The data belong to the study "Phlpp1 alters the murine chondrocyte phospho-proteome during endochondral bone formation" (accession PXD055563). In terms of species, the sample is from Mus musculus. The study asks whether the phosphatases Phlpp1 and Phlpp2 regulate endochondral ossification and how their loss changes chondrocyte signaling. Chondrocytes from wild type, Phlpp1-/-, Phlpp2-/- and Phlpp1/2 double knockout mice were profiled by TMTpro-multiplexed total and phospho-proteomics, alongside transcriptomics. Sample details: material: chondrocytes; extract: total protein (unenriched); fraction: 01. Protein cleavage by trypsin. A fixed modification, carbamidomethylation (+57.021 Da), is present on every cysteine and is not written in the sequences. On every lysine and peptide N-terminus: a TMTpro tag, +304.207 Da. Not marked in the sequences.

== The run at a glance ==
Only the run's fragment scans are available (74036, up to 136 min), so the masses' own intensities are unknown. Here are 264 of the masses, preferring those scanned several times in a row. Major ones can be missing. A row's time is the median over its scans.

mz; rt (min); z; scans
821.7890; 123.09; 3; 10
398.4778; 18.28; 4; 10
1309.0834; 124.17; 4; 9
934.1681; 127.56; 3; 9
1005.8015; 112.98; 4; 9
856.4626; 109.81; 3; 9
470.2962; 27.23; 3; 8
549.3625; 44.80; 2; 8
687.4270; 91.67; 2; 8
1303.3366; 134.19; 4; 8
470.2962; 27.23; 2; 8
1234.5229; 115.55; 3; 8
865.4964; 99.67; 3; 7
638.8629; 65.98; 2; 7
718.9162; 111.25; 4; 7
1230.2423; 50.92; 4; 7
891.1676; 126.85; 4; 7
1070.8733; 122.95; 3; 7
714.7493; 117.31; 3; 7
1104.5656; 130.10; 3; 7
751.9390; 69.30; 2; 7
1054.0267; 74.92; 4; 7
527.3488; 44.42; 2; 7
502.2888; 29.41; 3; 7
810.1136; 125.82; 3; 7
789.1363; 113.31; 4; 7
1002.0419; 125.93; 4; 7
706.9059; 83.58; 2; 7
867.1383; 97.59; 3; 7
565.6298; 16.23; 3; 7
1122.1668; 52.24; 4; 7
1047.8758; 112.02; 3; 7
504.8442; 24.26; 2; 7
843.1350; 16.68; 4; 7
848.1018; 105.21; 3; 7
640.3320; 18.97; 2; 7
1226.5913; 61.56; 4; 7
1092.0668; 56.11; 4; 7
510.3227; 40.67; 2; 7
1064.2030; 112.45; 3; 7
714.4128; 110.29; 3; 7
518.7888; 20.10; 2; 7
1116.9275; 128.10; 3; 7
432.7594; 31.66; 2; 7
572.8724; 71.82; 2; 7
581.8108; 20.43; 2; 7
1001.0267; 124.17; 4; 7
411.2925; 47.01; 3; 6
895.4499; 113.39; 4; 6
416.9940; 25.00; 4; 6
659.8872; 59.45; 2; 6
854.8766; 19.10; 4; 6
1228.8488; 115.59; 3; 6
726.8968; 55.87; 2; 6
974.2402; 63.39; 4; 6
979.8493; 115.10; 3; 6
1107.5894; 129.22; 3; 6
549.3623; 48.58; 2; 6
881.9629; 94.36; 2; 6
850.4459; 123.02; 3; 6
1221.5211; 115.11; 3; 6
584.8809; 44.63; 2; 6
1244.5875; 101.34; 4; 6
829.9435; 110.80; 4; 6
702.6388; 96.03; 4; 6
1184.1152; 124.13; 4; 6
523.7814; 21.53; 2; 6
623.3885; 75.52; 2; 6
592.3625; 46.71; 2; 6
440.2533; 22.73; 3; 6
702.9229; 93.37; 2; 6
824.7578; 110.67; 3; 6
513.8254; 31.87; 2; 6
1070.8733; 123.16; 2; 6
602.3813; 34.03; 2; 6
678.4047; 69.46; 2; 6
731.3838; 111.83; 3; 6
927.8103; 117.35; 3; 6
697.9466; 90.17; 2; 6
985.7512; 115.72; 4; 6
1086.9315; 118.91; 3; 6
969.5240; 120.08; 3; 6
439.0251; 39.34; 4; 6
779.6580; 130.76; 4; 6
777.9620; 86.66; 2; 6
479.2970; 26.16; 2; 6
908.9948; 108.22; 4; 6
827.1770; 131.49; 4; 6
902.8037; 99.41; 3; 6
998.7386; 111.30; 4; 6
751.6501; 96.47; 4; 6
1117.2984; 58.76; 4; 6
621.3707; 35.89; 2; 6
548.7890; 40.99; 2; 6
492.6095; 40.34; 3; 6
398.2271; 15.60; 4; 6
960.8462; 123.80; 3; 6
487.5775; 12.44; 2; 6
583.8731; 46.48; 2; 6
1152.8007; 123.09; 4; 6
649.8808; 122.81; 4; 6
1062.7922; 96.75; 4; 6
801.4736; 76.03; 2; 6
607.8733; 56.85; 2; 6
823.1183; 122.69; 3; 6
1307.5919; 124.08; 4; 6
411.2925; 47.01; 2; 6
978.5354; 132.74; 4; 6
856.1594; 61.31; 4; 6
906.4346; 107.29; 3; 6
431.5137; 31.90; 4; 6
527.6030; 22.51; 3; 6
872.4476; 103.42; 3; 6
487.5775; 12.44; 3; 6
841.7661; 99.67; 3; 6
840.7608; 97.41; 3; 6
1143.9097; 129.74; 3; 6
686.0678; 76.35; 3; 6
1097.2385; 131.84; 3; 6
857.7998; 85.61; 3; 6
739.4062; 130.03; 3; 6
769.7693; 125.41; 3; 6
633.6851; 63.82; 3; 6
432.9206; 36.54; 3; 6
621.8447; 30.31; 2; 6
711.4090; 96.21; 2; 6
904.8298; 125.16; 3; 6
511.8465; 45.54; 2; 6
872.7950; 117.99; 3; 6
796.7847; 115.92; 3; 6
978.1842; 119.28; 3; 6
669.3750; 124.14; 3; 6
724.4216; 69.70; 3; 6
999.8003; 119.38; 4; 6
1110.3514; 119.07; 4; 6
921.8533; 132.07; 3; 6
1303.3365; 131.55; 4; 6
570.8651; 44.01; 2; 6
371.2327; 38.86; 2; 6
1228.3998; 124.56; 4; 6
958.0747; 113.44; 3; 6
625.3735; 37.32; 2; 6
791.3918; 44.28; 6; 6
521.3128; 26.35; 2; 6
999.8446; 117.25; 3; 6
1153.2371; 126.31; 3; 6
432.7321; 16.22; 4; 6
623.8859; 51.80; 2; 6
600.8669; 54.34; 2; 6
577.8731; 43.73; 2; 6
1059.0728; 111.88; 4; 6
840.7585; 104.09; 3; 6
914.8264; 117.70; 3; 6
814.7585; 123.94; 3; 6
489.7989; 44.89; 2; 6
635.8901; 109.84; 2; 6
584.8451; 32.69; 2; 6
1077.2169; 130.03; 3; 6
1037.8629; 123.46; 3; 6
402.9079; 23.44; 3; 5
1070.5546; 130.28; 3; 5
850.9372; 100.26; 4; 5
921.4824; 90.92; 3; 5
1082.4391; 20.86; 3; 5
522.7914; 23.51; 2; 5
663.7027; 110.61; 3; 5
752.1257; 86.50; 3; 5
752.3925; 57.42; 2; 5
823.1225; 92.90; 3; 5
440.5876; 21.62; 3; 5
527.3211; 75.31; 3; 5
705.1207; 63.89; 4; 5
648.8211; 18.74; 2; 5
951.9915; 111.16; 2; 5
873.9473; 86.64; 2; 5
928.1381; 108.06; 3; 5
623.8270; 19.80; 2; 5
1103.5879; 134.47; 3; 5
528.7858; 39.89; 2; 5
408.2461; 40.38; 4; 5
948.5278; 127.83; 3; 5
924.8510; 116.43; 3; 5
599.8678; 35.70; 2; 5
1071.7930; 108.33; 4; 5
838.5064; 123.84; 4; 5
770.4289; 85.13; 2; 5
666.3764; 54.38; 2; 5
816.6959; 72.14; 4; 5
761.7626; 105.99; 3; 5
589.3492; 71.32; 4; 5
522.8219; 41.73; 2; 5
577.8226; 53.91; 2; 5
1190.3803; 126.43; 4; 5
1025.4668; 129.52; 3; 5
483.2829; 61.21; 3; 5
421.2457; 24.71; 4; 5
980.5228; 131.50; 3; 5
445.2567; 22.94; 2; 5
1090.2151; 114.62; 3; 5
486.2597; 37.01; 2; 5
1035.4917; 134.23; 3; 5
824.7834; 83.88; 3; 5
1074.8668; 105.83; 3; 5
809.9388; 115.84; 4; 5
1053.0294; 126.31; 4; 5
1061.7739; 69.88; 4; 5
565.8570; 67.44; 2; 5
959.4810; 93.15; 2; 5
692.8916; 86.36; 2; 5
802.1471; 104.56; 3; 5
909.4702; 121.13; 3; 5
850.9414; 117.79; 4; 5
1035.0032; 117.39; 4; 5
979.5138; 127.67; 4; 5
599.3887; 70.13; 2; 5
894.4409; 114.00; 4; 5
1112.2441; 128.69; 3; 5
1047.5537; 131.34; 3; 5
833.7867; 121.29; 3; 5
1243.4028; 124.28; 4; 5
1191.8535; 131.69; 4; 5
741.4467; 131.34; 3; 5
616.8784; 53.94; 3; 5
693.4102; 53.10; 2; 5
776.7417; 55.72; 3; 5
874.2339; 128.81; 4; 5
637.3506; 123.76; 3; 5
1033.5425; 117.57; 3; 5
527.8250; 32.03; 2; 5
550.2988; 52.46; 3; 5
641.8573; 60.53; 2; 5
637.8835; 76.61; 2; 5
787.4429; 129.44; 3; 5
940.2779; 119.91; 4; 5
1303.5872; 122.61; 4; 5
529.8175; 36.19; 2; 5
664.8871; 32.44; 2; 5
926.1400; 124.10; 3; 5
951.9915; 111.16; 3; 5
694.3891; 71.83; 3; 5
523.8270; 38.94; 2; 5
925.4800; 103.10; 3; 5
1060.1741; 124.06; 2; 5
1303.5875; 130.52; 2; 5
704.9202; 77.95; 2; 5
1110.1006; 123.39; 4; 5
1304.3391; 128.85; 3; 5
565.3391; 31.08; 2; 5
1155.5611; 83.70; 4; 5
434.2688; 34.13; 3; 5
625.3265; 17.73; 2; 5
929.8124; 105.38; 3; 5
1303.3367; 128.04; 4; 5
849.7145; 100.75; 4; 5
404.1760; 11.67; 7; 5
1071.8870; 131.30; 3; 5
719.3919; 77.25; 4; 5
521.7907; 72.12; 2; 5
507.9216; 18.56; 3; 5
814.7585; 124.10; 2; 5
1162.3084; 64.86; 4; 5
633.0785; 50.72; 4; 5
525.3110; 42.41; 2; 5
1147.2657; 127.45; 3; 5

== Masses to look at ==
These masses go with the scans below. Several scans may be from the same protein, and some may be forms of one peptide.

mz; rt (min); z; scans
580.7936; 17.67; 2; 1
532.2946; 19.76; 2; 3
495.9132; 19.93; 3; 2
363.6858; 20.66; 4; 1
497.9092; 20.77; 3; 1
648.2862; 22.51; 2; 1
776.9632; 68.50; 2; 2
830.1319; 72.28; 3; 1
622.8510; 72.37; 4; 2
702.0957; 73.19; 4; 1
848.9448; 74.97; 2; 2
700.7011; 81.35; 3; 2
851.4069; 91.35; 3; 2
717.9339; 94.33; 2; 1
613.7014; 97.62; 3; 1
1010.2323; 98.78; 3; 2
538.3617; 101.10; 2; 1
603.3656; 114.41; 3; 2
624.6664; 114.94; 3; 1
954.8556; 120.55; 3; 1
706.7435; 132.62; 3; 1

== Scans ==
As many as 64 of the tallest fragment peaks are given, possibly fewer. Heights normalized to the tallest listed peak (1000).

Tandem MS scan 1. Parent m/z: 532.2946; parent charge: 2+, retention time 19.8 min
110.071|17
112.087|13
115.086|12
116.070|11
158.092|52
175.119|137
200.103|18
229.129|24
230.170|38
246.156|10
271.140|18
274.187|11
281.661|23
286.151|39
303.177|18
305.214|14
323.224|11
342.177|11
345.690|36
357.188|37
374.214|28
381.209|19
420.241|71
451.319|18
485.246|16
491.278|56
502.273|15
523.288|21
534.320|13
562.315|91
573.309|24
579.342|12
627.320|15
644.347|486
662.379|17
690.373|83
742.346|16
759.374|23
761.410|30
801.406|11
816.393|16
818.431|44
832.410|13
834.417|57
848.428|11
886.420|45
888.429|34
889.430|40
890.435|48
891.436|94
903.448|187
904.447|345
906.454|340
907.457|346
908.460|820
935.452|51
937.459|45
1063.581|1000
Peak assignments:
m/z 112.087: R-NH3 immonium
m/z 158.092: y(1)-NH3
m/z 175.119: y(1)
m/z 200.103: AGA internal
m/z 229.129: y(2)-NH3
m/z 246.156: y(2)
m/z 271.140: AAQ internal
m/z 286.151: y(3)-NH3
m/z 303.177: y(3)
m/z 305.214: cleaved tag
m/z 342.177: AAQA internal
m/z 357.188: y(4)-NH3
m/z 374.214: y(4)
m/z 420.241: b(1)
m/z 485.246: y(5)-NH3
m/z 491.278: b(2)
m/z 502.273: y(5)
m/z 523.288: p-H2O++
m/z 534.320: a(3)
m/z 562.315: b(3)
m/z 573.309: y(6)
m/z 627.320: y(7)-NH3
m/z 644.347: y(7)
m/z 662.379: a(4)
m/z 690.373: b(4)
m/z 761.410: b(5)
m/z 801.406: b(6)-NH3
m/z 818.431: b(6)
m/z 1063.581: p
Putative IDs:
1) DAAQAGAR | 99%
Protein: Prolyl 3-hydroxylase 3 (P3h3, Q8CG70)

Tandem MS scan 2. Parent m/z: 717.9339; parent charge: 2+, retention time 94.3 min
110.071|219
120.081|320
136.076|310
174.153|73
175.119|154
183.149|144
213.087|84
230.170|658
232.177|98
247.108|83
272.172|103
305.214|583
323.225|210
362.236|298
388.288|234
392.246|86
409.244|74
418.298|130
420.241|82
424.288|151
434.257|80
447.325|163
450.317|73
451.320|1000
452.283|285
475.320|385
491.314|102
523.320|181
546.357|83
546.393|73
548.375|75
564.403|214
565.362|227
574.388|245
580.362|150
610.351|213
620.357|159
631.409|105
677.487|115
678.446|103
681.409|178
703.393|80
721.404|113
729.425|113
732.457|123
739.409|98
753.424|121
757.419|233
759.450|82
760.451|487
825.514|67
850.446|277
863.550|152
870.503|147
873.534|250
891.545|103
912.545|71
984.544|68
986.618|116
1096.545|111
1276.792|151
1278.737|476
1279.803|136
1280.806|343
Peak assignments:
m/z 120.081: F immonium
m/z 305.214: cleaved tag
m/z 424.288: a(1)
m/z 451.320: y(1)
m/z 452.283: b(1)
m/z 523.320: b(2)
m/z 565.362: y(2)
m/z 610.351: b(3)
m/z 678.446: y(3)
m/z 729.425: a(4)
m/z 739.409: b(4)-H2O
m/z 757.419: b(4)
m/z 825.514: y(4)
m/z 870.503: b(5)
m/z 912.545: y(5)
m/z 984.544: b(6)
Putative IDs:
1) FASFINK | 99%
Protein: Keratin, type II cuticular Hb2 (Krt82, Q99M74) (or a close relative), a common contaminant

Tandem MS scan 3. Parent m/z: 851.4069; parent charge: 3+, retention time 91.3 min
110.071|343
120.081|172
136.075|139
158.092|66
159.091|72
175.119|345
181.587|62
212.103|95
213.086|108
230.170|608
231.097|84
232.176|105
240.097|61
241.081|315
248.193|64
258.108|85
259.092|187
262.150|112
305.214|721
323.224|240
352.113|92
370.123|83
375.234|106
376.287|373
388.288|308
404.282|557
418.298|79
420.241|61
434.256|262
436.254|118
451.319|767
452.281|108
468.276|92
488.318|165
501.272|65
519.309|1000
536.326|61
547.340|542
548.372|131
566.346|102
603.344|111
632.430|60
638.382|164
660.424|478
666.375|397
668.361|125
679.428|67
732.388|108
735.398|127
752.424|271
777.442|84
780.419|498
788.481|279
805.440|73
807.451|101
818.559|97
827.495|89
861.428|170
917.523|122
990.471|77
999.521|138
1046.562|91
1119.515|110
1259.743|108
Peak assignments:
m/z 158.092: y(1)-NH3
m/z 175.119: y(1)
m/z 262.150: y(2)
m/z 305.214: cleaved tag
m/z 375.234: y(3)
m/z 434.256: b(1)
m/z 488.318: y(4)
m/z 547.340: b(2)
m/z 603.344: y(5)
m/z 632.430: a(3)
m/z 660.424: b(3)
m/z 732.388: y(6)
m/z 788.481: b(4)
m/z 861.428: y(7)
m/z 917.523: b(5)
m/z 990.471: y(8)
m/z 1046.562: b(6)
m/z 1119.515: y(9)
Putative IDs:
1) ELLQEEEEEEEEEDILSR | 99%
Protein: Prolyl 3-hydroxylase 3 (P3h3, Q8CG70)

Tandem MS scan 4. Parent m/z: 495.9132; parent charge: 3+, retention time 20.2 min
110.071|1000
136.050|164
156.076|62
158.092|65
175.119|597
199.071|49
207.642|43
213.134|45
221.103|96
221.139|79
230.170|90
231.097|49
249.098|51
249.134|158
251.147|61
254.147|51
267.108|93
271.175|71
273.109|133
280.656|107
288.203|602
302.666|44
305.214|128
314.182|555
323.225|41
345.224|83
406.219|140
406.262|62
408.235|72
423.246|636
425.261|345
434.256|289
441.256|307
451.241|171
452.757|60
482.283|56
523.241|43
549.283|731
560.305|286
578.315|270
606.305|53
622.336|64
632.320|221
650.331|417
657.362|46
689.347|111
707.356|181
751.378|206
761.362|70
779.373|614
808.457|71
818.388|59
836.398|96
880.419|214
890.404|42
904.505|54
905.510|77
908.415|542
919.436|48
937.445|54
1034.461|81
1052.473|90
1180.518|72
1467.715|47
Peak assignments:
m/z 110.071: H immonium
m/z 158.092: y(1)-NH3
m/z 175.119: y(1)
m/z 213.134: y(3)++
m/z 231.097: TE internal
m/z 251.147: HL internal
m/z 271.175: y(2)-NH3
m/z 288.203: y(2)
m/z 305.214: cleaved tag
m/z 406.262: a(1)
m/z 408.235: y(3)-NH3
m/z 425.261: y(3)
m/z 434.256: b(1)
m/z 549.283: b(2)
m/z 560.305: y(4)-H2O
m/z 578.315: y(4)
m/z 622.336: a(3)
m/z 632.320: b(3)-H2O
m/z 650.331: b(3)
m/z 689.347: y(5)-H2O
m/z 707.356: y(5)
m/z 751.378: a(4)
m/z 761.362: b(4)-H2O
m/z 779.373: b(4)
m/z 818.388: y(6)-H2O
m/z 836.398: y(6)
m/z 880.419: a(5)
m/z 890.404: b(5)-H2O
m/z 908.415: b(5)
m/z 919.436: y(7)-H2O
m/z 937.445: y(7)
m/z 1034.461: y(8)-H2O
m/z 1052.473: y(8)
m/z 1180.518: b(7)-H2O
Putative IDs:
1) EDTEEH(ox)HLR | 65%
2) EDTEEHH(ox)LR | 5%
3) none of these | 30%
These differ only in where the modification sits.
Protein: Heterogeneous nuclear ribonucleoproteins A2/B1 (Hnrnpa2b1, O88569) (or a close relative), if the peptide is right

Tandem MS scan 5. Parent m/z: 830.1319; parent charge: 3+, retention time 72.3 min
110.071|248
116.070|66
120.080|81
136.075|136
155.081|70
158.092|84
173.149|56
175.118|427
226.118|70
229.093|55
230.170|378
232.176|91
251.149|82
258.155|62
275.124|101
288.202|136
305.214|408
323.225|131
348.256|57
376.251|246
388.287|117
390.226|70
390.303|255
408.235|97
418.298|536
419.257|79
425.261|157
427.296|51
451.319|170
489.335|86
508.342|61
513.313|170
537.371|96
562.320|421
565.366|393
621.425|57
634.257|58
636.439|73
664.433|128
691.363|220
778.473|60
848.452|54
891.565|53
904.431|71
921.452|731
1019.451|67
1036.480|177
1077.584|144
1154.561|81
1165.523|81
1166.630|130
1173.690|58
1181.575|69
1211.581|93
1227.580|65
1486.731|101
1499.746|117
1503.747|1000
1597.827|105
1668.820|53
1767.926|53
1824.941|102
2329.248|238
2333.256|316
Peak assignments:
m/z 110.071: H immonium
m/z 120.080: F immonium
m/z 158.092: y(1)-NH3
m/z 175.118: y(1)
m/z 251.149: HL internal
m/z 275.124: HH internal
m/z 288.202: y(2)
m/z 305.214: cleaved tag
m/z 390.303: a(1)
m/z 408.235: y(3)-NH3
m/z 418.298: b(1)
m/z 425.261: y(3)
m/z 537.371: a(2)
m/z 562.320: y(4)
m/z 565.366: b(2)
m/z 636.439: a(3)
m/z 664.433: b(3)
m/z 691.363: y(5)
m/z 778.473: b(5)
m/z 891.565: b(6)
m/z 904.431: y(7)-NH3
m/z 921.452: y(7)
m/z 1019.451: y(8)-NH3
m/z 1036.480: y(8)
m/z 1165.523: y(9)
m/z 1597.827: y(10)
m/z 1767.926: y(12)
m/z 1824.941: y(13)
Putative IDs:
1) IFVGGIKEDTEEHHLR | 50%
2) LFVGGIKEDTEEHHLR | 50%
Leucine and isoleucine cannot be told apart here.
Protein: Heterogeneous nuclear ribonucleoproteins A2/B1 (Hnrnpa2b1, O88569) (or a close relative)

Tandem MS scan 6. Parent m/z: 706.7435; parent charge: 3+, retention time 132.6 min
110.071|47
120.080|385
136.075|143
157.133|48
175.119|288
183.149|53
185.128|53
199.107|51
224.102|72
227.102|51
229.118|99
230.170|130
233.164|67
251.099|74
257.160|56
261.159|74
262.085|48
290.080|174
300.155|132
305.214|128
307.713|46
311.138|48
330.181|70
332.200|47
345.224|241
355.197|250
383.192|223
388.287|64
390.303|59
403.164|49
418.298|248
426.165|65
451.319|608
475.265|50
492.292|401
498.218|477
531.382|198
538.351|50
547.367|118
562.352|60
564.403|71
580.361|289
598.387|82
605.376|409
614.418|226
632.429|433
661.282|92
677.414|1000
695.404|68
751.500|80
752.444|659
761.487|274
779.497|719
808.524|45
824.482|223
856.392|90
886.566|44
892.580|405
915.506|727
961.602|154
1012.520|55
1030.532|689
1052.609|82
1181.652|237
Peak assignments:
m/z 120.080: F immonium
m/z 199.107: PE-CO internal
m/z 227.102: PE internal
m/z 233.164: FI-CO internal
m/z 261.159: FI internal
m/z 262.085: CE-CO internal
m/z 290.080: CE internal
m/z 305.214: cleaved tag
m/z 390.303: a(1)
m/z 403.164: ICE internal
m/z 418.298: b(1)
m/z 451.319: y(1)
m/z 531.382: b(2)
m/z 562.352: y(2)-H2O
m/z 580.361: y(2)
m/z 614.418: b(3)-H2O
m/z 632.429: b(3)
m/z 677.414: y(3)
m/z 751.500: a(4)
m/z 761.487: b(4)-H2O
m/z 779.497: b(4)
m/z 824.482: y(4)
m/z 892.580: b(5)
m/z 1052.609: b(6)
m/z 1181.652: b(7)
Putative IDs:
1) LITFICEIFPEK | 99%
Protein: Exportin-4 (Xpo4, Q9ESJ0)

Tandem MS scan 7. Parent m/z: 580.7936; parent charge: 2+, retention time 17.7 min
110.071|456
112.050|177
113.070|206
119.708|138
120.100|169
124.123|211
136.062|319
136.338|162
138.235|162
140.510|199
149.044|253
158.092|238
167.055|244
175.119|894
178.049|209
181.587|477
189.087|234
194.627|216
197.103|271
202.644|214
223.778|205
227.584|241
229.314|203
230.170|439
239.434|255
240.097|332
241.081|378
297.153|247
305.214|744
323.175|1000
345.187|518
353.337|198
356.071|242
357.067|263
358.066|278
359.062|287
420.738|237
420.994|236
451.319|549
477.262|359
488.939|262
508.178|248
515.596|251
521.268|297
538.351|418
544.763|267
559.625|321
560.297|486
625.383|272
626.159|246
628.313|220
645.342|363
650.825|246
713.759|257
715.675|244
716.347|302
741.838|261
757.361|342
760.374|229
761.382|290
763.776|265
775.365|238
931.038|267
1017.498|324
Peak assignments: no assignments
Putative IDs: none found

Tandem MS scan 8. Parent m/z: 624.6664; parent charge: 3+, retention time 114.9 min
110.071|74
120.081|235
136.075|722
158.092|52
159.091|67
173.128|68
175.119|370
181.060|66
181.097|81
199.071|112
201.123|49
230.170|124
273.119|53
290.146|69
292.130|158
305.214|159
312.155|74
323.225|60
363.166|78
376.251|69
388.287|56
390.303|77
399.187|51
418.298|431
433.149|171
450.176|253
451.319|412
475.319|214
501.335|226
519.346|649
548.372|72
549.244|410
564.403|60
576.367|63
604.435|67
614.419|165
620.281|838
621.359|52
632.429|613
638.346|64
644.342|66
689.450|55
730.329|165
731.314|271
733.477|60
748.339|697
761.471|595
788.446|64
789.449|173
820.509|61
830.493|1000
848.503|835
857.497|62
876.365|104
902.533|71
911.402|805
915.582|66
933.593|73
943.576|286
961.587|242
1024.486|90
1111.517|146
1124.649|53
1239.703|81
Peak assignments:
m/z 136.075: Y immonium
m/z 158.092: y(1)-NH3
m/z 173.128: SL-CO internal
m/z 175.119: y(1)
m/z 201.123: SL internal
m/z 273.119: y(2)-NH3
m/z 290.146: y(2)
m/z 292.130: YQ internal
m/z 305.214: cleaved tag
m/z 363.166: YQA internal
m/z 390.303: a(1)
m/z 418.298: b(1)
m/z 433.149: y(3)-NH3
m/z 450.176: y(3)
m/z 501.335: b(2)-H2O
m/z 519.346: b(2)
m/z 549.244: y(4)
m/z 604.435: a(3)
m/z 614.419: b(3)-H2O
m/z 620.281: y(5)
m/z 632.429: b(3)
m/z 730.329: y(6)-H2O
m/z 731.314: y(6)-NH3
m/z 733.477: a(4)
m/z 748.339: y(6)
m/z 761.471: b(4)
m/z 820.509: a(5)
m/z 830.493: b(5)-H2O
m/z 848.503: b(5)
m/z 911.402: y(7)
m/z 933.593: a(6)
m/z 943.576: b(6)-H2O
m/z 961.587: b(6)
m/z 1024.486: y(8)
m/z 1111.517: y(9)
m/z 1124.649: b(7)
Putative IDs:
1) LTLESLYQAVCDR | 99%
Protein: Ubiquitin carboxyl-terminal hydrolase 4 (Usp4, P35123)

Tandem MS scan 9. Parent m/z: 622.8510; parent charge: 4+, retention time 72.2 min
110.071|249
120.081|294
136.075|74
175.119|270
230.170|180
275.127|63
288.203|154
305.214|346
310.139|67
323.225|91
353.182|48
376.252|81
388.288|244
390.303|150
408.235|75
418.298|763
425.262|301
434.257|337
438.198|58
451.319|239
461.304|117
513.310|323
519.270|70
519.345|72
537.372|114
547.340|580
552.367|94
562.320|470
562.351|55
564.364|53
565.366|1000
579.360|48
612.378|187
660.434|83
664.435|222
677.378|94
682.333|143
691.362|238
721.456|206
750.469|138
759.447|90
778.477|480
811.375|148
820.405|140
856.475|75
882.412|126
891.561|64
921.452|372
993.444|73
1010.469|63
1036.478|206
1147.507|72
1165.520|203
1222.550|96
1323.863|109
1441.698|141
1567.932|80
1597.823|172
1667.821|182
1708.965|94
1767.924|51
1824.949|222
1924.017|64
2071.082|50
Peak assignments:
m/z 110.071: H immonium
m/z 120.081: F immonium
m/z 175.119: y(1)
m/z 275.127: HH internal
m/z 288.203: y(2)
m/z 305.214: cleaved tag
m/z 390.303: a(1)
m/z 408.235: y(3)-NH3
m/z 418.298: b(1)
m/z 425.262: y(3)
m/z 537.372: a(2)
m/z 562.320: y(4)
m/z 562.351: KE internal
m/z 565.366: b(2)
m/z 660.434: GGIK internal
m/z 664.435: b(3)
m/z 677.378: KED internal
m/z 691.362: y(5)
m/z 721.456: b(4)
m/z 778.477: b(5)
m/z 820.405: y(6)
m/z 891.561: b(6)
m/z 921.452: y(7)
m/z 1036.478: y(8)
m/z 1147.507: y(9)-H2O
m/z 1165.520: y(9)
m/z 1323.863: b(7)
m/z 1567.932: b(9)
m/z 1597.823: y(10)
m/z 1767.924: y(12)
m/z 1824.949: y(13)
m/z 1924.017: y(14)
m/z 2071.082: y(15)
Putative IDs:
1) IFVGGIKEDTEEHHLR | 50%
2) LFVGGIKEDTEEHHLR | 50%
Leucine and isoleucine cannot be told apart here.
Protein: Heterogeneous nuclear ribonucleoproteins A2/B1 (Hnrnpa2b1, O88569) (or a close relative)

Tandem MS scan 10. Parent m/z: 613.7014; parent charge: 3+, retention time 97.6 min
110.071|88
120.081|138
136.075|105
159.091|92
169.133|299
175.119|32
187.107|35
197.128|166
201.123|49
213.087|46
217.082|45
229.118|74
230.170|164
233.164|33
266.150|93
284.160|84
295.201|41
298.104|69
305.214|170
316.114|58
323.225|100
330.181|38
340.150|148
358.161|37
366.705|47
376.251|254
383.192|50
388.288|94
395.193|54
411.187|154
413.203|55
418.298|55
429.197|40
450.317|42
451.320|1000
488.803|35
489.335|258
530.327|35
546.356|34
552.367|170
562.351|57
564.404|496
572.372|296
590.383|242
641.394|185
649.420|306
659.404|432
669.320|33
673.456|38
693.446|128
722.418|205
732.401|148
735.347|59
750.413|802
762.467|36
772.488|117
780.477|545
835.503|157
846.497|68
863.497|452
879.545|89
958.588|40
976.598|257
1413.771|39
Peak assignments:
m/z 169.133: PV-CO internal
m/z 187.107: VS internal
m/z 197.128: PV internal
m/z 217.082: SE internal
m/z 266.150: PVS-H2O internal
m/z 284.160: PVS internal
m/z 305.214: cleaved tag
m/z 376.251: b(1)
m/z 413.203: PVSE internal
m/z 451.320: y(1)
m/z 488.803: y(6)++
m/z 489.335: b(2)
m/z 564.404: y(2)
m/z 572.372: b(3)-H2O
m/z 590.383: b(3)
m/z 693.446: y(3)
m/z 722.418: a(4)
m/z 732.401: b(4)-H2O
m/z 750.413: b(4)
m/z 762.467: y(4)-H2O
m/z 780.477: y(4)
m/z 835.503: a(5)
m/z 863.497: b(5)
m/z 879.545: y(5)
m/z 958.588: y(6)-H2O
m/z 976.598: y(6)
Putative IDs:
1) ALTCIPVSELK | 99%
Protein: Peptide-N(4)-(N-acetyl-beta-glucosaminyl)asparagine amidase (Ngly1, Q9JI78)

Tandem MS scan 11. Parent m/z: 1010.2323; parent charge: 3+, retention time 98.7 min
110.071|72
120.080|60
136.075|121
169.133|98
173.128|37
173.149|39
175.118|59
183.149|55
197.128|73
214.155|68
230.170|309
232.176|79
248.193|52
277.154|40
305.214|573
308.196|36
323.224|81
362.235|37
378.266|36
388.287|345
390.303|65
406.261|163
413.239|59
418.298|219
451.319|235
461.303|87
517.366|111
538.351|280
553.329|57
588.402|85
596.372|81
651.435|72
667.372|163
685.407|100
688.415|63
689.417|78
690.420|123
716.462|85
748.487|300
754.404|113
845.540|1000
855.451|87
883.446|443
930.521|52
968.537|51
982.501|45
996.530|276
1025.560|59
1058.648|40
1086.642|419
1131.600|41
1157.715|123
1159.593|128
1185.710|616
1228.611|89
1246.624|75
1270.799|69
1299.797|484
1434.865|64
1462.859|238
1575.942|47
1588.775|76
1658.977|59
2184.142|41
Peak assignments:
m/z 120.080: F immonium
m/z 136.075: Y immonium
m/z 305.214: cleaved tag
m/z 308.196: PPI internal
m/z 378.266: a(1)
m/z 406.261: b(1)
m/z 451.319: y(1)
m/z 538.351: y(2)
m/z 553.329: b(2)
m/z 651.435: y(3)
m/z 667.372: b(3)
m/z 748.487: y(4)
m/z 754.404: b(4)
m/z 845.540: y(5)
m/z 855.451: a(5)
m/z 883.446: b(5)
m/z 968.537: a(6)
m/z 996.530: b(6)
m/z 1131.600: a(7)
m/z 1159.593: b(7)
m/z 1228.611: b(8)-H2O
m/z 1246.624: b(8)
m/z 1588.775: b(11)
m/z 2184.142: b(13)
Putative IDs:
1) TFNSELYSLNDYKPPISK | 99%
Protein: SR-related and CTD-associated factor 8 (Scaf8, Q6DID3)

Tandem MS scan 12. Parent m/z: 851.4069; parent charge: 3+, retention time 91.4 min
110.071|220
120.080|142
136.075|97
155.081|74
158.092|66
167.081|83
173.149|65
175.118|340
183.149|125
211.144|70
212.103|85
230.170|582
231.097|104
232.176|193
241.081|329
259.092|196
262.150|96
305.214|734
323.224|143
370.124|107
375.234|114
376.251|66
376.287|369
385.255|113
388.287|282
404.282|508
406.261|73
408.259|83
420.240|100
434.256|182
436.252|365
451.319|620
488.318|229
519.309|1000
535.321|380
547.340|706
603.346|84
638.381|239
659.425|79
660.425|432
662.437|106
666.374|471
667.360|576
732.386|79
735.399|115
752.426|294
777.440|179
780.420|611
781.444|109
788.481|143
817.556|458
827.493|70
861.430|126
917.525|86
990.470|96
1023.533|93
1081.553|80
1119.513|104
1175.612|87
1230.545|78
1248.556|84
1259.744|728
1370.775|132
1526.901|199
Same precursor as scan 3 and at about the same time. Recurring here: that scan's y(2), y(3), y(4), y(5), y(6), y(7), y(8) and y(9).
Peak assignments:
m/z 158.092: y(1)-NH3
m/z 175.118: y(1)
m/z 262.150: y(2)
m/z 305.214: cleaved tag
m/z 375.234: y(3)
m/z 406.261: a(1)
m/z 434.256: b(1)
m/z 488.318: y(4)
m/z 547.340: b(2)
m/z 603.346: y(5)
m/z 660.425: b(3)
m/z 732.386: y(6)
m/z 788.481: b(4)
m/z 861.430: y(7)
m/z 917.525: b(5)
m/z 990.470: y(8)
m/z 1119.513: y(9)
m/z 1175.612: b(7)
m/z 1230.545: y(10)-H2O
m/z 1248.556: y(10)
Putative IDs:
1) ELLQEEEEEEEEEDILSR | 99%
Protein: Prolyl 3-hydroxylase 3 (P3h3, Q8CG70)

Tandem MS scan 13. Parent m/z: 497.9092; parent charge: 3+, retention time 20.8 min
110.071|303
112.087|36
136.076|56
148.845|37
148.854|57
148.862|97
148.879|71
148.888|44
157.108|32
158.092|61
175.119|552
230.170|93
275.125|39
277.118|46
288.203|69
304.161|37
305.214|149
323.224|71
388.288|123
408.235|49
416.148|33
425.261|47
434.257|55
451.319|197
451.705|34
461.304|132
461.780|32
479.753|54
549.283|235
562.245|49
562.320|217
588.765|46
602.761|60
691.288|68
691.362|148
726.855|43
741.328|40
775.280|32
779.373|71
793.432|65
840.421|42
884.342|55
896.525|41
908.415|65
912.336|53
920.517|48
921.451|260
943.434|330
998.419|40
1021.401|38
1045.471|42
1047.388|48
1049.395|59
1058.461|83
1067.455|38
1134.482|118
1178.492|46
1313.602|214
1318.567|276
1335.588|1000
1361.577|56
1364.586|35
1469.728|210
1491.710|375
Peak assignments:
m/z 110.071: H immonium
m/z 112.087: R-NH3 immonium
m/z 157.108: y(1)-H2O
m/z 158.092: y(1)-NH3
m/z 175.119: y(1)
m/z 288.203: y(2)
m/z 305.214: cleaved tag
m/z 408.235: y(3)-NH3
m/z 425.261: y(3)
m/z 434.257: b(1)
m/z 549.283: b(2)
m/z 562.320: y(4)
m/z 602.761: b(7)++
m/z 779.373: b(4)
m/z 943.434: y(7)
m/z 1058.461: y(8)
m/z 1067.455: b(6)
m/z 1491.710: p
Putative IDs:
1) EDTEEHHLR with a sodium ion in place of a proton (+21.982 Da); the site is not settled | 90%
Protein: Heterogeneous nuclear ribonucleoproteins A2/B1 (Hnrnpa2b1, O88569) (or a close relative)

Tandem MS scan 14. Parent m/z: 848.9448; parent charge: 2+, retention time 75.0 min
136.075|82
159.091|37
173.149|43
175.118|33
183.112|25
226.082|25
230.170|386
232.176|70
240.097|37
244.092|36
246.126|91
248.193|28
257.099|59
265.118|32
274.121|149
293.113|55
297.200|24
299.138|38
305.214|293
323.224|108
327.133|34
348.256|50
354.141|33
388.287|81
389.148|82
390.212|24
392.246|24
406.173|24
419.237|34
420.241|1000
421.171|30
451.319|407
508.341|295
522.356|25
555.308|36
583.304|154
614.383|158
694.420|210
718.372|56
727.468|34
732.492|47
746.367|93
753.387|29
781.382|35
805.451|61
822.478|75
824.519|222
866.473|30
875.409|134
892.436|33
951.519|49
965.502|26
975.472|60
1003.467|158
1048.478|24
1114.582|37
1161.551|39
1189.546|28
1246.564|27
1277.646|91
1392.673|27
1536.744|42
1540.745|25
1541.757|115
Peak assignments:
m/z 136.075: Y immonium
m/z 159.091: W immonium
m/z 265.118: YE-CO internal
m/z 293.113: YE internal
m/z 299.138: YY-CO internal
m/z 305.214: cleaved tag
m/z 327.133: YY internal
m/z 392.246: a(1)
m/z 420.241: b(1)
m/z 421.171: YEQ internal
m/z 451.319: y(1)
m/z 508.341: y(2)
m/z 555.308: a(2)
m/z 583.304: b(2)
m/z 694.420: y(3)
m/z 718.372: a(3)
m/z 746.367: b(3)
m/z 805.451: y(4)-NH3
m/z 822.478: y(4)
m/z 875.409: b(4)
m/z 951.519: y(5)
m/z 975.472: a(5)
m/z 1003.467: b(5)
m/z 1114.582: y(6)
m/z 1161.551: a(6)
m/z 1189.546: b(6)
m/z 1246.564: b(7)
m/z 1277.646: y(7)
Putative IDs:
1) N(deam)YYEQWGK | 99%
Protein: Heterogeneous nuclear ribonucleoproteins A2/B1 (Hnrnpa2b1, O88569)

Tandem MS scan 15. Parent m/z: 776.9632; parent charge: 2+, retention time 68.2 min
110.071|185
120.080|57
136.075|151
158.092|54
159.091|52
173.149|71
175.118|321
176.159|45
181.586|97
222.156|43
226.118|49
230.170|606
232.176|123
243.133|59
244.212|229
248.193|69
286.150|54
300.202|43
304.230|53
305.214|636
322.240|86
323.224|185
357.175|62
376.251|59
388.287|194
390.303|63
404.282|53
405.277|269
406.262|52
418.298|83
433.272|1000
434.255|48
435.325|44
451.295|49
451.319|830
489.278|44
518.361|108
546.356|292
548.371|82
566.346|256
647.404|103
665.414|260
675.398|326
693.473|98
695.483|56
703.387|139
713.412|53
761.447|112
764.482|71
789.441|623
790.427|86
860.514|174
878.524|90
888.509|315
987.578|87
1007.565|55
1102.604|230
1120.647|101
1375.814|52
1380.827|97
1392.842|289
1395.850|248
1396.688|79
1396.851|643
Peak assignments:
m/z 243.133: IE internal
m/z 305.214: cleaved tag
m/z 357.175: IEN internal
m/z 405.277: a(1)
m/z 433.272: b(1)
m/z 451.319: y(1)
m/z 518.361: a(2)
m/z 546.356: b(2)
m/z 566.346: y(2)
m/z 647.404: a(3)
m/z 665.414: y(3)
m/z 675.398: b(3)
m/z 761.447: a(4)
m/z 764.482: y(4)
m/z 789.441: b(4)
m/z 860.514: y(5)-H2O
m/z 878.524: y(5)
m/z 888.509: b(5)
m/z 987.578: b(6)
m/z 1007.565: y(6)
m/z 1102.604: b(7)
m/z 1120.647: y(7)
Putative IDs:
1) QIENVVDK | 99%
Protein: Large subunit GTPase 1 homolog (Lsg1, Q3UM18)

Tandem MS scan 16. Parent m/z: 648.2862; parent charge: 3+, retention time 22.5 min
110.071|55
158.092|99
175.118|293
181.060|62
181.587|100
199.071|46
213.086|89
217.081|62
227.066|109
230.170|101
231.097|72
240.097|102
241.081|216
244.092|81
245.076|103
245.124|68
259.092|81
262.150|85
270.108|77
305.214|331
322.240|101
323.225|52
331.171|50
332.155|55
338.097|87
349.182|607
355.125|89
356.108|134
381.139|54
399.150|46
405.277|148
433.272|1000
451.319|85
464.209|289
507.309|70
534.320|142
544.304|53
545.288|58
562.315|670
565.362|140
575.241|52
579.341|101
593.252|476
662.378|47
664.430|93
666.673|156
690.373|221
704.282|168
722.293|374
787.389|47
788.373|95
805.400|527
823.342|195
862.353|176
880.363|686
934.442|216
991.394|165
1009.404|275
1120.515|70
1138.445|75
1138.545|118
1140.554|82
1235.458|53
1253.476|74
Peak assignments:
m/z 158.092: y(1)-NH3
m/z 175.118: y(1)
m/z 213.086: TE-H2O internal
m/z 217.081: DE-CO internal
m/z 227.066: DE-H2O internal
m/z 231.097: TE internal
m/z 241.081: EE-H2O internal
m/z 244.092: QD internal
m/z 245.076: DE internal
m/z 245.124: y(2)-NH3
m/z 259.092: EE internal
m/z 262.150: y(2)
m/z 305.214: cleaved tag
m/z 331.171: y(3)-H2O
m/z 332.155: y(3)-NH3
m/z 349.182: y(3)
m/z 405.277: a(1)
m/z 433.272: b(1)
m/z 464.209: y(4)
m/z 534.320: a(2)
m/z 544.304: b(2)-H2O
m/z 545.288: b(2)-NH3
m/z 562.315: b(2)
m/z 575.241: y(5)-H2O
m/z 593.252: y(5)
m/z 662.378: a(3)
m/z 690.373: b(3)
m/z 704.282: y(6)-H2O
m/z 722.293: y(6)
m/z 787.389: b(4)-H2O
m/z 788.373: b(4)-NH3
m/z 805.400: b(4)
m/z 823.342: y(7)
m/z 862.353: y(8)-H2O
m/z 880.363: y(8)
m/z 934.442: b(5)
m/z 991.394: y(9)-H2O
m/z 1009.404: y(9)
m/z 1120.515: b(7)
m/z 1138.445: y(10)
m/z 1235.458: y(11)-H2O
m/z 1253.476: y(11)
Putative IDs:
1) QEQDEEGTEEDSSR | 99%
Protein: Partitioning defective 3 homolog (Pard3, Q99NH2)

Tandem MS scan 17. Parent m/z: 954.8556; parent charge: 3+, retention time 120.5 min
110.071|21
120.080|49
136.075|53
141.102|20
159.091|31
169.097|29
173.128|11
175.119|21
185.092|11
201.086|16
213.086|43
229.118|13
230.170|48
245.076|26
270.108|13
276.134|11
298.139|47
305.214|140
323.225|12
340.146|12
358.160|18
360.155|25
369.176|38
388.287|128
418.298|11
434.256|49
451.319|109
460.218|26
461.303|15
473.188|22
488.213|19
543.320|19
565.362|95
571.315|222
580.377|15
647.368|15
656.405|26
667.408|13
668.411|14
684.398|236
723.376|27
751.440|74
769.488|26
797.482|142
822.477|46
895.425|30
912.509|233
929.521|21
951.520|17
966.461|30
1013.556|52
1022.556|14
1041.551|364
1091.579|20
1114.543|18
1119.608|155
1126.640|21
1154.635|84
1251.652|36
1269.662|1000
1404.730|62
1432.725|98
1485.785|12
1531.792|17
Peak assignments:
m/z 110.071: H immonium
m/z 136.075: Y immonium
m/z 141.102: PA-CO internal
m/z 159.091: W immonium
m/z 169.097: PA internal
m/z 201.086: AE internal
m/z 229.118: ID internal
m/z 245.076: DE internal
m/z 298.139: PAE internal
m/z 305.214: cleaved tag
m/z 358.160: IDE internal
m/z 369.176: PAEA internal
m/z 434.256: b(1)
m/z 451.319: y(1)
m/z 473.188: DELD internal
m/z 543.320: a(2)
m/z 565.362: y(2)
m/z 571.315: b(2)
m/z 656.405: a(3)
m/z 684.398: b(3)
m/z 751.440: y(3)
m/z 769.488: a(4)
m/z 797.482: b(4)
m/z 822.477: y(4)
m/z 912.509: b(5)
m/z 951.520: y(5)
m/z 1013.556: a(6)
m/z 1022.556: y(6)
m/z 1041.551: b(6)
m/z 1119.608: y(7)
m/z 1126.640: a(7)
m/z 1154.635: b(7)
m/z 1251.652: b(8)-H2O
m/z 1269.662: b(8)
m/z 1404.730: a(9)
m/z 1432.725: b(9)
m/z 1531.792: b(10)
Putative IDs:
1) EHLIDELDYVLVPAEAWNK | 99%
Protein: Ubiquitin carboxyl-terminal hydrolase 4 (Usp4, P35123)

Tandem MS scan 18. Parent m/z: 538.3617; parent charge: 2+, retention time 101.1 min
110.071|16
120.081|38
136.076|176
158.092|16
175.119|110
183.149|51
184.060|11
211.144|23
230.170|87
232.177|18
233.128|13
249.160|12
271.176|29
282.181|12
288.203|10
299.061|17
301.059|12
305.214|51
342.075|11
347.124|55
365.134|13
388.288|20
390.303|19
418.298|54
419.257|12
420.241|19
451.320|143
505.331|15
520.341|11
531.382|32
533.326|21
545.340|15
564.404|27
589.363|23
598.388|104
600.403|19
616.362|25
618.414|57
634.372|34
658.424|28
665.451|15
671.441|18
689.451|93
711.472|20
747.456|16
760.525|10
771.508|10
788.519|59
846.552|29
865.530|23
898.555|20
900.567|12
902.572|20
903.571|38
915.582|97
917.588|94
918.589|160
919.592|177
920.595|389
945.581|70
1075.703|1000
Peak assignments:
m/z 158.092: y(1)-NH3
m/z 175.119: y(1)
m/z 271.176: y(2)-NH3
m/z 288.203: y(2)
m/z 305.214: cleaved tag
m/z 390.303: a(1)
m/z 418.298: b(1)
m/z 531.382: b(2)
m/z 545.340: y(5)
m/z 600.403: b(3)-H2O
m/z 618.414: b(3)
m/z 658.424: y(6)
m/z 671.441: b(4)-H2O
m/z 689.451: b(4)
m/z 760.525: a(5)
m/z 788.519: b(5)
Putative IDs:
1) LLSAVLR | 85%
2) IISAVLR | 5%
Leucine and isoleucine cannot be told apart here.
Protein: Exportin-4 (Xpo4, Q9ESJ0)

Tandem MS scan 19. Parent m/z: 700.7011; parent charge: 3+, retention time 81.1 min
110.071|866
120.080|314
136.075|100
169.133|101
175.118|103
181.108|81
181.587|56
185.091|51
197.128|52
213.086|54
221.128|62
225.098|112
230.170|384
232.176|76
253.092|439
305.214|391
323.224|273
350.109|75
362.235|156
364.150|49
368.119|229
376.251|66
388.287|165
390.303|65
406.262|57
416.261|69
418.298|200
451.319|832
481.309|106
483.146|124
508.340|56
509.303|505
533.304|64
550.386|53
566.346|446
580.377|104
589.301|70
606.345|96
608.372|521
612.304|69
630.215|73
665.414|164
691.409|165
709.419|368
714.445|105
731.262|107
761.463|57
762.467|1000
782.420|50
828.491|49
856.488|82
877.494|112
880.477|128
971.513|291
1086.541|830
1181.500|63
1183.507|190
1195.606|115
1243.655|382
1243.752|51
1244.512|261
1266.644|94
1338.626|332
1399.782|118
Peak assignments:
m/z 110.071: H immonium
m/z 120.080: F immonium
m/z 169.133: PV-CO internal
m/z 185.091: DP-CO internal
m/z 197.128: PV internal
m/z 213.086: DP internal
m/z 225.098: DH-CO internal
m/z 253.092: DH internal
m/z 305.214: cleaved tag
m/z 362.235: b(1)
m/z 364.150: TFD internal
m/z 368.119: DDH internal
m/z 451.319: y(1)
m/z 481.309: a(2)
m/z 483.146: DDHD internal
m/z 509.303: b(2)
m/z 566.346: y(2)
m/z 580.377: a(3)
m/z 608.372: b(3)
m/z 612.304: b(8)++
m/z 665.414: y(3)
m/z 691.409: b(4)-H2O
m/z 709.419: b(4)
m/z 762.467: y(4)
m/z 828.491: a(5)
m/z 856.488: b(5)
m/z 877.494: y(5)
m/z 971.513: b(6)
m/z 1086.541: b(7)
m/z 1338.626: b(9)
Putative IDs:
1) GFVTFDDHDPVDK | 99%
Protein: Heterogeneous nuclear ribonucleoproteins A2/B1 (Hnrnpa2b1, O88569)

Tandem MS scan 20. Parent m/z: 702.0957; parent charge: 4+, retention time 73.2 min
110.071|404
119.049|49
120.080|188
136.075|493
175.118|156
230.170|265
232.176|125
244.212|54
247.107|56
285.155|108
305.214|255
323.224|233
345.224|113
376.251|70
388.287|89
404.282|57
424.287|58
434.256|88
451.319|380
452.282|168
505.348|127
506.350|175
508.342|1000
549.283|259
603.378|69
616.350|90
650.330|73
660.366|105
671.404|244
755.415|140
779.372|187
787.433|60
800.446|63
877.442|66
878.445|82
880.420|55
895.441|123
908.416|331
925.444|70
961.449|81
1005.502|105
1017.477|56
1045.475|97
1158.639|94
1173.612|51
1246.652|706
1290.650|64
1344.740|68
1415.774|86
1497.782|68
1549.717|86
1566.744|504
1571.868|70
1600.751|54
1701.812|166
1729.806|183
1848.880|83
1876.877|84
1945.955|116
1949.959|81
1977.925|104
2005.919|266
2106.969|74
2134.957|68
Against scan 13, this peptide measures about 1313.65 Da heavier. Recurring here: scan 13's b(1), b(2) and b(4).
Peak assignments:
m/z 110.071: H immonium
m/z 120.080: F immonium
m/z 136.075: Y immonium
m/z 305.214: cleaved tag
m/z 434.256: b(1)
m/z 451.319: y(1)
m/z 508.342: y(2)
m/z 549.283: b(2)
m/z 650.330: b(3)
m/z 671.404: y(3)
m/z 779.372: b(4)
m/z 800.446: y(4)
m/z 880.420: a(5)
m/z 908.416: b(5)
m/z 1017.477: a(6)
m/z 1045.475: b(6)
m/z 1549.717: b(10)-NH3
m/z 1566.744: b(10)
m/z 1701.812: a(11)
m/z 1729.806: b(11)
m/z 1848.880: a(12)
m/z 1876.877: b(12)
m/z 1977.925: a(13)
m/z 2005.919: b(13)
m/z 2106.969: a(14)
m/z 2134.957: b(14)
Putative IDs:
1) EDTEEHHLRDYFEEYGK | 99%
Protein: Heterogeneous nuclear ribonucleoproteins A2/B1 (Hnrnpa2b1, O88569)

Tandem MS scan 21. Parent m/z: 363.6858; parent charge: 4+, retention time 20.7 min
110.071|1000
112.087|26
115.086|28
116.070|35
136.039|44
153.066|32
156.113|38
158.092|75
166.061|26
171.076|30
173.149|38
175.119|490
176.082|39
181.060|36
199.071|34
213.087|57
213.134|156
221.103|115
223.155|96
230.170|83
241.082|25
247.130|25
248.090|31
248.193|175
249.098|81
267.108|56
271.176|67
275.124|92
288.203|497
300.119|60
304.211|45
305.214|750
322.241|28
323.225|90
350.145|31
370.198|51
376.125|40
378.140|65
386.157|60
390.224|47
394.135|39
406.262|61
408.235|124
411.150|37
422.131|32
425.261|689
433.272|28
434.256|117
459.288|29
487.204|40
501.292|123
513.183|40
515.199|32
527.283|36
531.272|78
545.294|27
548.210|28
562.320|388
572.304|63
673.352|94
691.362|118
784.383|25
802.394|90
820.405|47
Against scan 13, this peptide measures about 39.99 Da lighter. The peaks in common include that scan's b(1), y(1), y(2), y(3) and y(4).
Peak assignments:
m/z 110.071: H immonium
m/z 112.087: R-NH3 immonium
m/z 158.092: y(1)-NH3
m/z 171.076: D(-h2o)T-CO internal
m/z 175.119: y(1)
m/z 181.060: D(-h2o)T-H2O internal
m/z 199.071: D(-h2o)T internal
m/z 213.134: y(3)++
m/z 247.130: HH-CO internal
m/z 249.098: EH-H2O internal
m/z 267.108: EH internal
m/z 271.176: y(2)-NH3
m/z 275.124: HH internal
m/z 288.203: y(2)
m/z 305.214: cleaved tag
m/z 406.262: a(1)
m/z 408.235: y(3)-NH3
m/z 425.261: y(3)
m/z 434.256: b(1)
m/z 531.272: b(2)
m/z 545.294: y(4)-NH3
m/z 562.320: y(4)
m/z 673.352: y(5)-H2O
m/z 691.362: y(5)
m/z 802.394: y(6)-H2O
m/z 820.405: y(6)
Putative IDs:
1) ED(-h2o)TEEHHLR | 65%
2) EDT(-h2o)EEHHLR | 20%
3) none of these | 15%
These differ only in where the modification sits.
Protein: Heterogeneous nuclear ribonucleoproteins A2/B1 (Hnrnpa2b1, O88569) (or a close relative)

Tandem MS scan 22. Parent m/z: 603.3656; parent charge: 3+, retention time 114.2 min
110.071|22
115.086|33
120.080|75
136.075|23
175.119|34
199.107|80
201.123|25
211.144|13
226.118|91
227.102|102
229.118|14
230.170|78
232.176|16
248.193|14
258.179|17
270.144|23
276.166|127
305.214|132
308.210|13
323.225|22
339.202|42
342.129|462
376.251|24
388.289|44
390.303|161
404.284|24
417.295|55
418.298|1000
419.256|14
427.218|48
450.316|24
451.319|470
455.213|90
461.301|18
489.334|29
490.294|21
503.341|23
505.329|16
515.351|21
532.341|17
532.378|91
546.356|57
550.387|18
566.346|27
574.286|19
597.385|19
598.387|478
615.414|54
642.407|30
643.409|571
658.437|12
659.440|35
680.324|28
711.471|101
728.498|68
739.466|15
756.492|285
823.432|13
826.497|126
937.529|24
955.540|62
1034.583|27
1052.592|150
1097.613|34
Peak assignments:
m/z 120.080: F immonium
m/z 199.107: PE-CO internal
m/z 201.123: DL-CO internal
m/z 211.144: LP internal
m/z 226.118: PQ internal
m/z 227.102: PE internal
m/z 229.118: DL internal
m/z 305.214: cleaved tag
m/z 339.202: PQL internal
m/z 342.129: PED internal
m/z 390.303: a(1)
m/z 418.298: b(1)
m/z 451.319: y(1)
m/z 455.213: LPED internal
m/z 515.351: b(2)
m/z 598.387: y(2)
m/z 615.414: a(3)
m/z 643.409: b(3)
m/z 680.324: PQLPED internal
m/z 711.471: y(3)
m/z 728.498: a(4)
m/z 739.466: b(4)-NH3
m/z 756.492: b(4)
m/z 826.497: y(4)
m/z 937.529: y(5)-H2O
m/z 955.540: y(5)
m/z 1034.583: y(6)-H2O
m/z 1052.592: y(6)
m/z 1097.613: b(7)
Putative IDs:
1) IPQLPEDLFK | 99%
Protein: Exportin-4 (Xpo4, Q9ESJ0)

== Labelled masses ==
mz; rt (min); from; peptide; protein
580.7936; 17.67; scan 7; no label; -
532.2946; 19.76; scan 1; DAAQAGAR; P3h3
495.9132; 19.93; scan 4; EDTEEH(ox)HLR (uncertain); Hnrnpa2b1 (or a close relative), if the peptide is right
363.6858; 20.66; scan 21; ED(-h2o)TEEHHLR (site uncertain); Hnrnpa2b1 (or a close relative)
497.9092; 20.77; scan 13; EDTEEHHLR, carrying a sodium ion in place of a proton (+21.982 Da) at an undetermined site; Hnrnpa2b1 (or a close relative)
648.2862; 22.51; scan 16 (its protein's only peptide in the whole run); QEQDEEGTEEDSSR; Pard3 (rests on one peptide)
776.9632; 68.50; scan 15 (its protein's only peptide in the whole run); QIENVVDK; Lsg1 (rests on one peptide)
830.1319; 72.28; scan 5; IFVGGIKEDTEEHHLR (I or L uncertain); Hnrnpa2b1 (or a close relative)
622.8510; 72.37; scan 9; IFVGGIKEDTEEHHLR (I or L uncertain); Hnrnpa2b1 (or a close relative)
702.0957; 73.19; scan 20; EDTEEHHLRDYFEEYGK; Hnrnpa2b1
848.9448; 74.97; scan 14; N(deam)YYEQWGK; Hnrnpa2b1
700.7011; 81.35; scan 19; GFVTFDDHDPVDK; Hnrnpa2b1
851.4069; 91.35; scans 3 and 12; ELLQEEEEEEEEEDILSR; P3h3
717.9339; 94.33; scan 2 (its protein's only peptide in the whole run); FASFINK; Krt82 (or a close relative), a contaminant (rests on one peptide)
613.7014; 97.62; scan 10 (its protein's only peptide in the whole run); ALTCIPVSELK; Ngly1 (rests on one peptide)
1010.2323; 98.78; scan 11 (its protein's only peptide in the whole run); TFNSELYSLNDYKPPISK; Scaf8 (rests on one peptide)
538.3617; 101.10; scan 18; LLSAVLR; Xpo4
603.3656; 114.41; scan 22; IPQLPEDLFK; Xpo4
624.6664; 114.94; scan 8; LTLESLYQAVCDR; Usp4
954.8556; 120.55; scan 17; EHLIDELDYVLVPAEAWNK; Usp4
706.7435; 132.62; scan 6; LITFICEIFPEK; Xpo4

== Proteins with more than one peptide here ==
- Scans 1, 3 and 12: 2 peptides of Prolyl 3-hydroxylase 3 (P3h3, Q8CG70). These scans cover residues 483-490 and 685-702 of its 732 residues.
- Scans 5, 9, 13, 14, 19, 20 and 21: 5 peptides of Heterogeneous nuclear ribonucleoproteins A2/B1 (Hnrnpa2b1, O88569). These scans cover residues 39-46, 114-137 and 156-168 of its 353 residues. 2 of the peptides could also come from a close relative. Scan 4 may belong here too.
- Scans 6, 18 and 22: 3 peptides of Exportin-4 (Xpo4, Q9ESJ0). These scans cover residues 607-613 and 983-1004 of its 1151 residues.
- Scans 8 and 17: 2 peptides of Ubiquitin carboxyl-terminal hydrolase 4 (Usp4, P35123). These scans cover residues 85-103 and 614-626 of its 962 residues.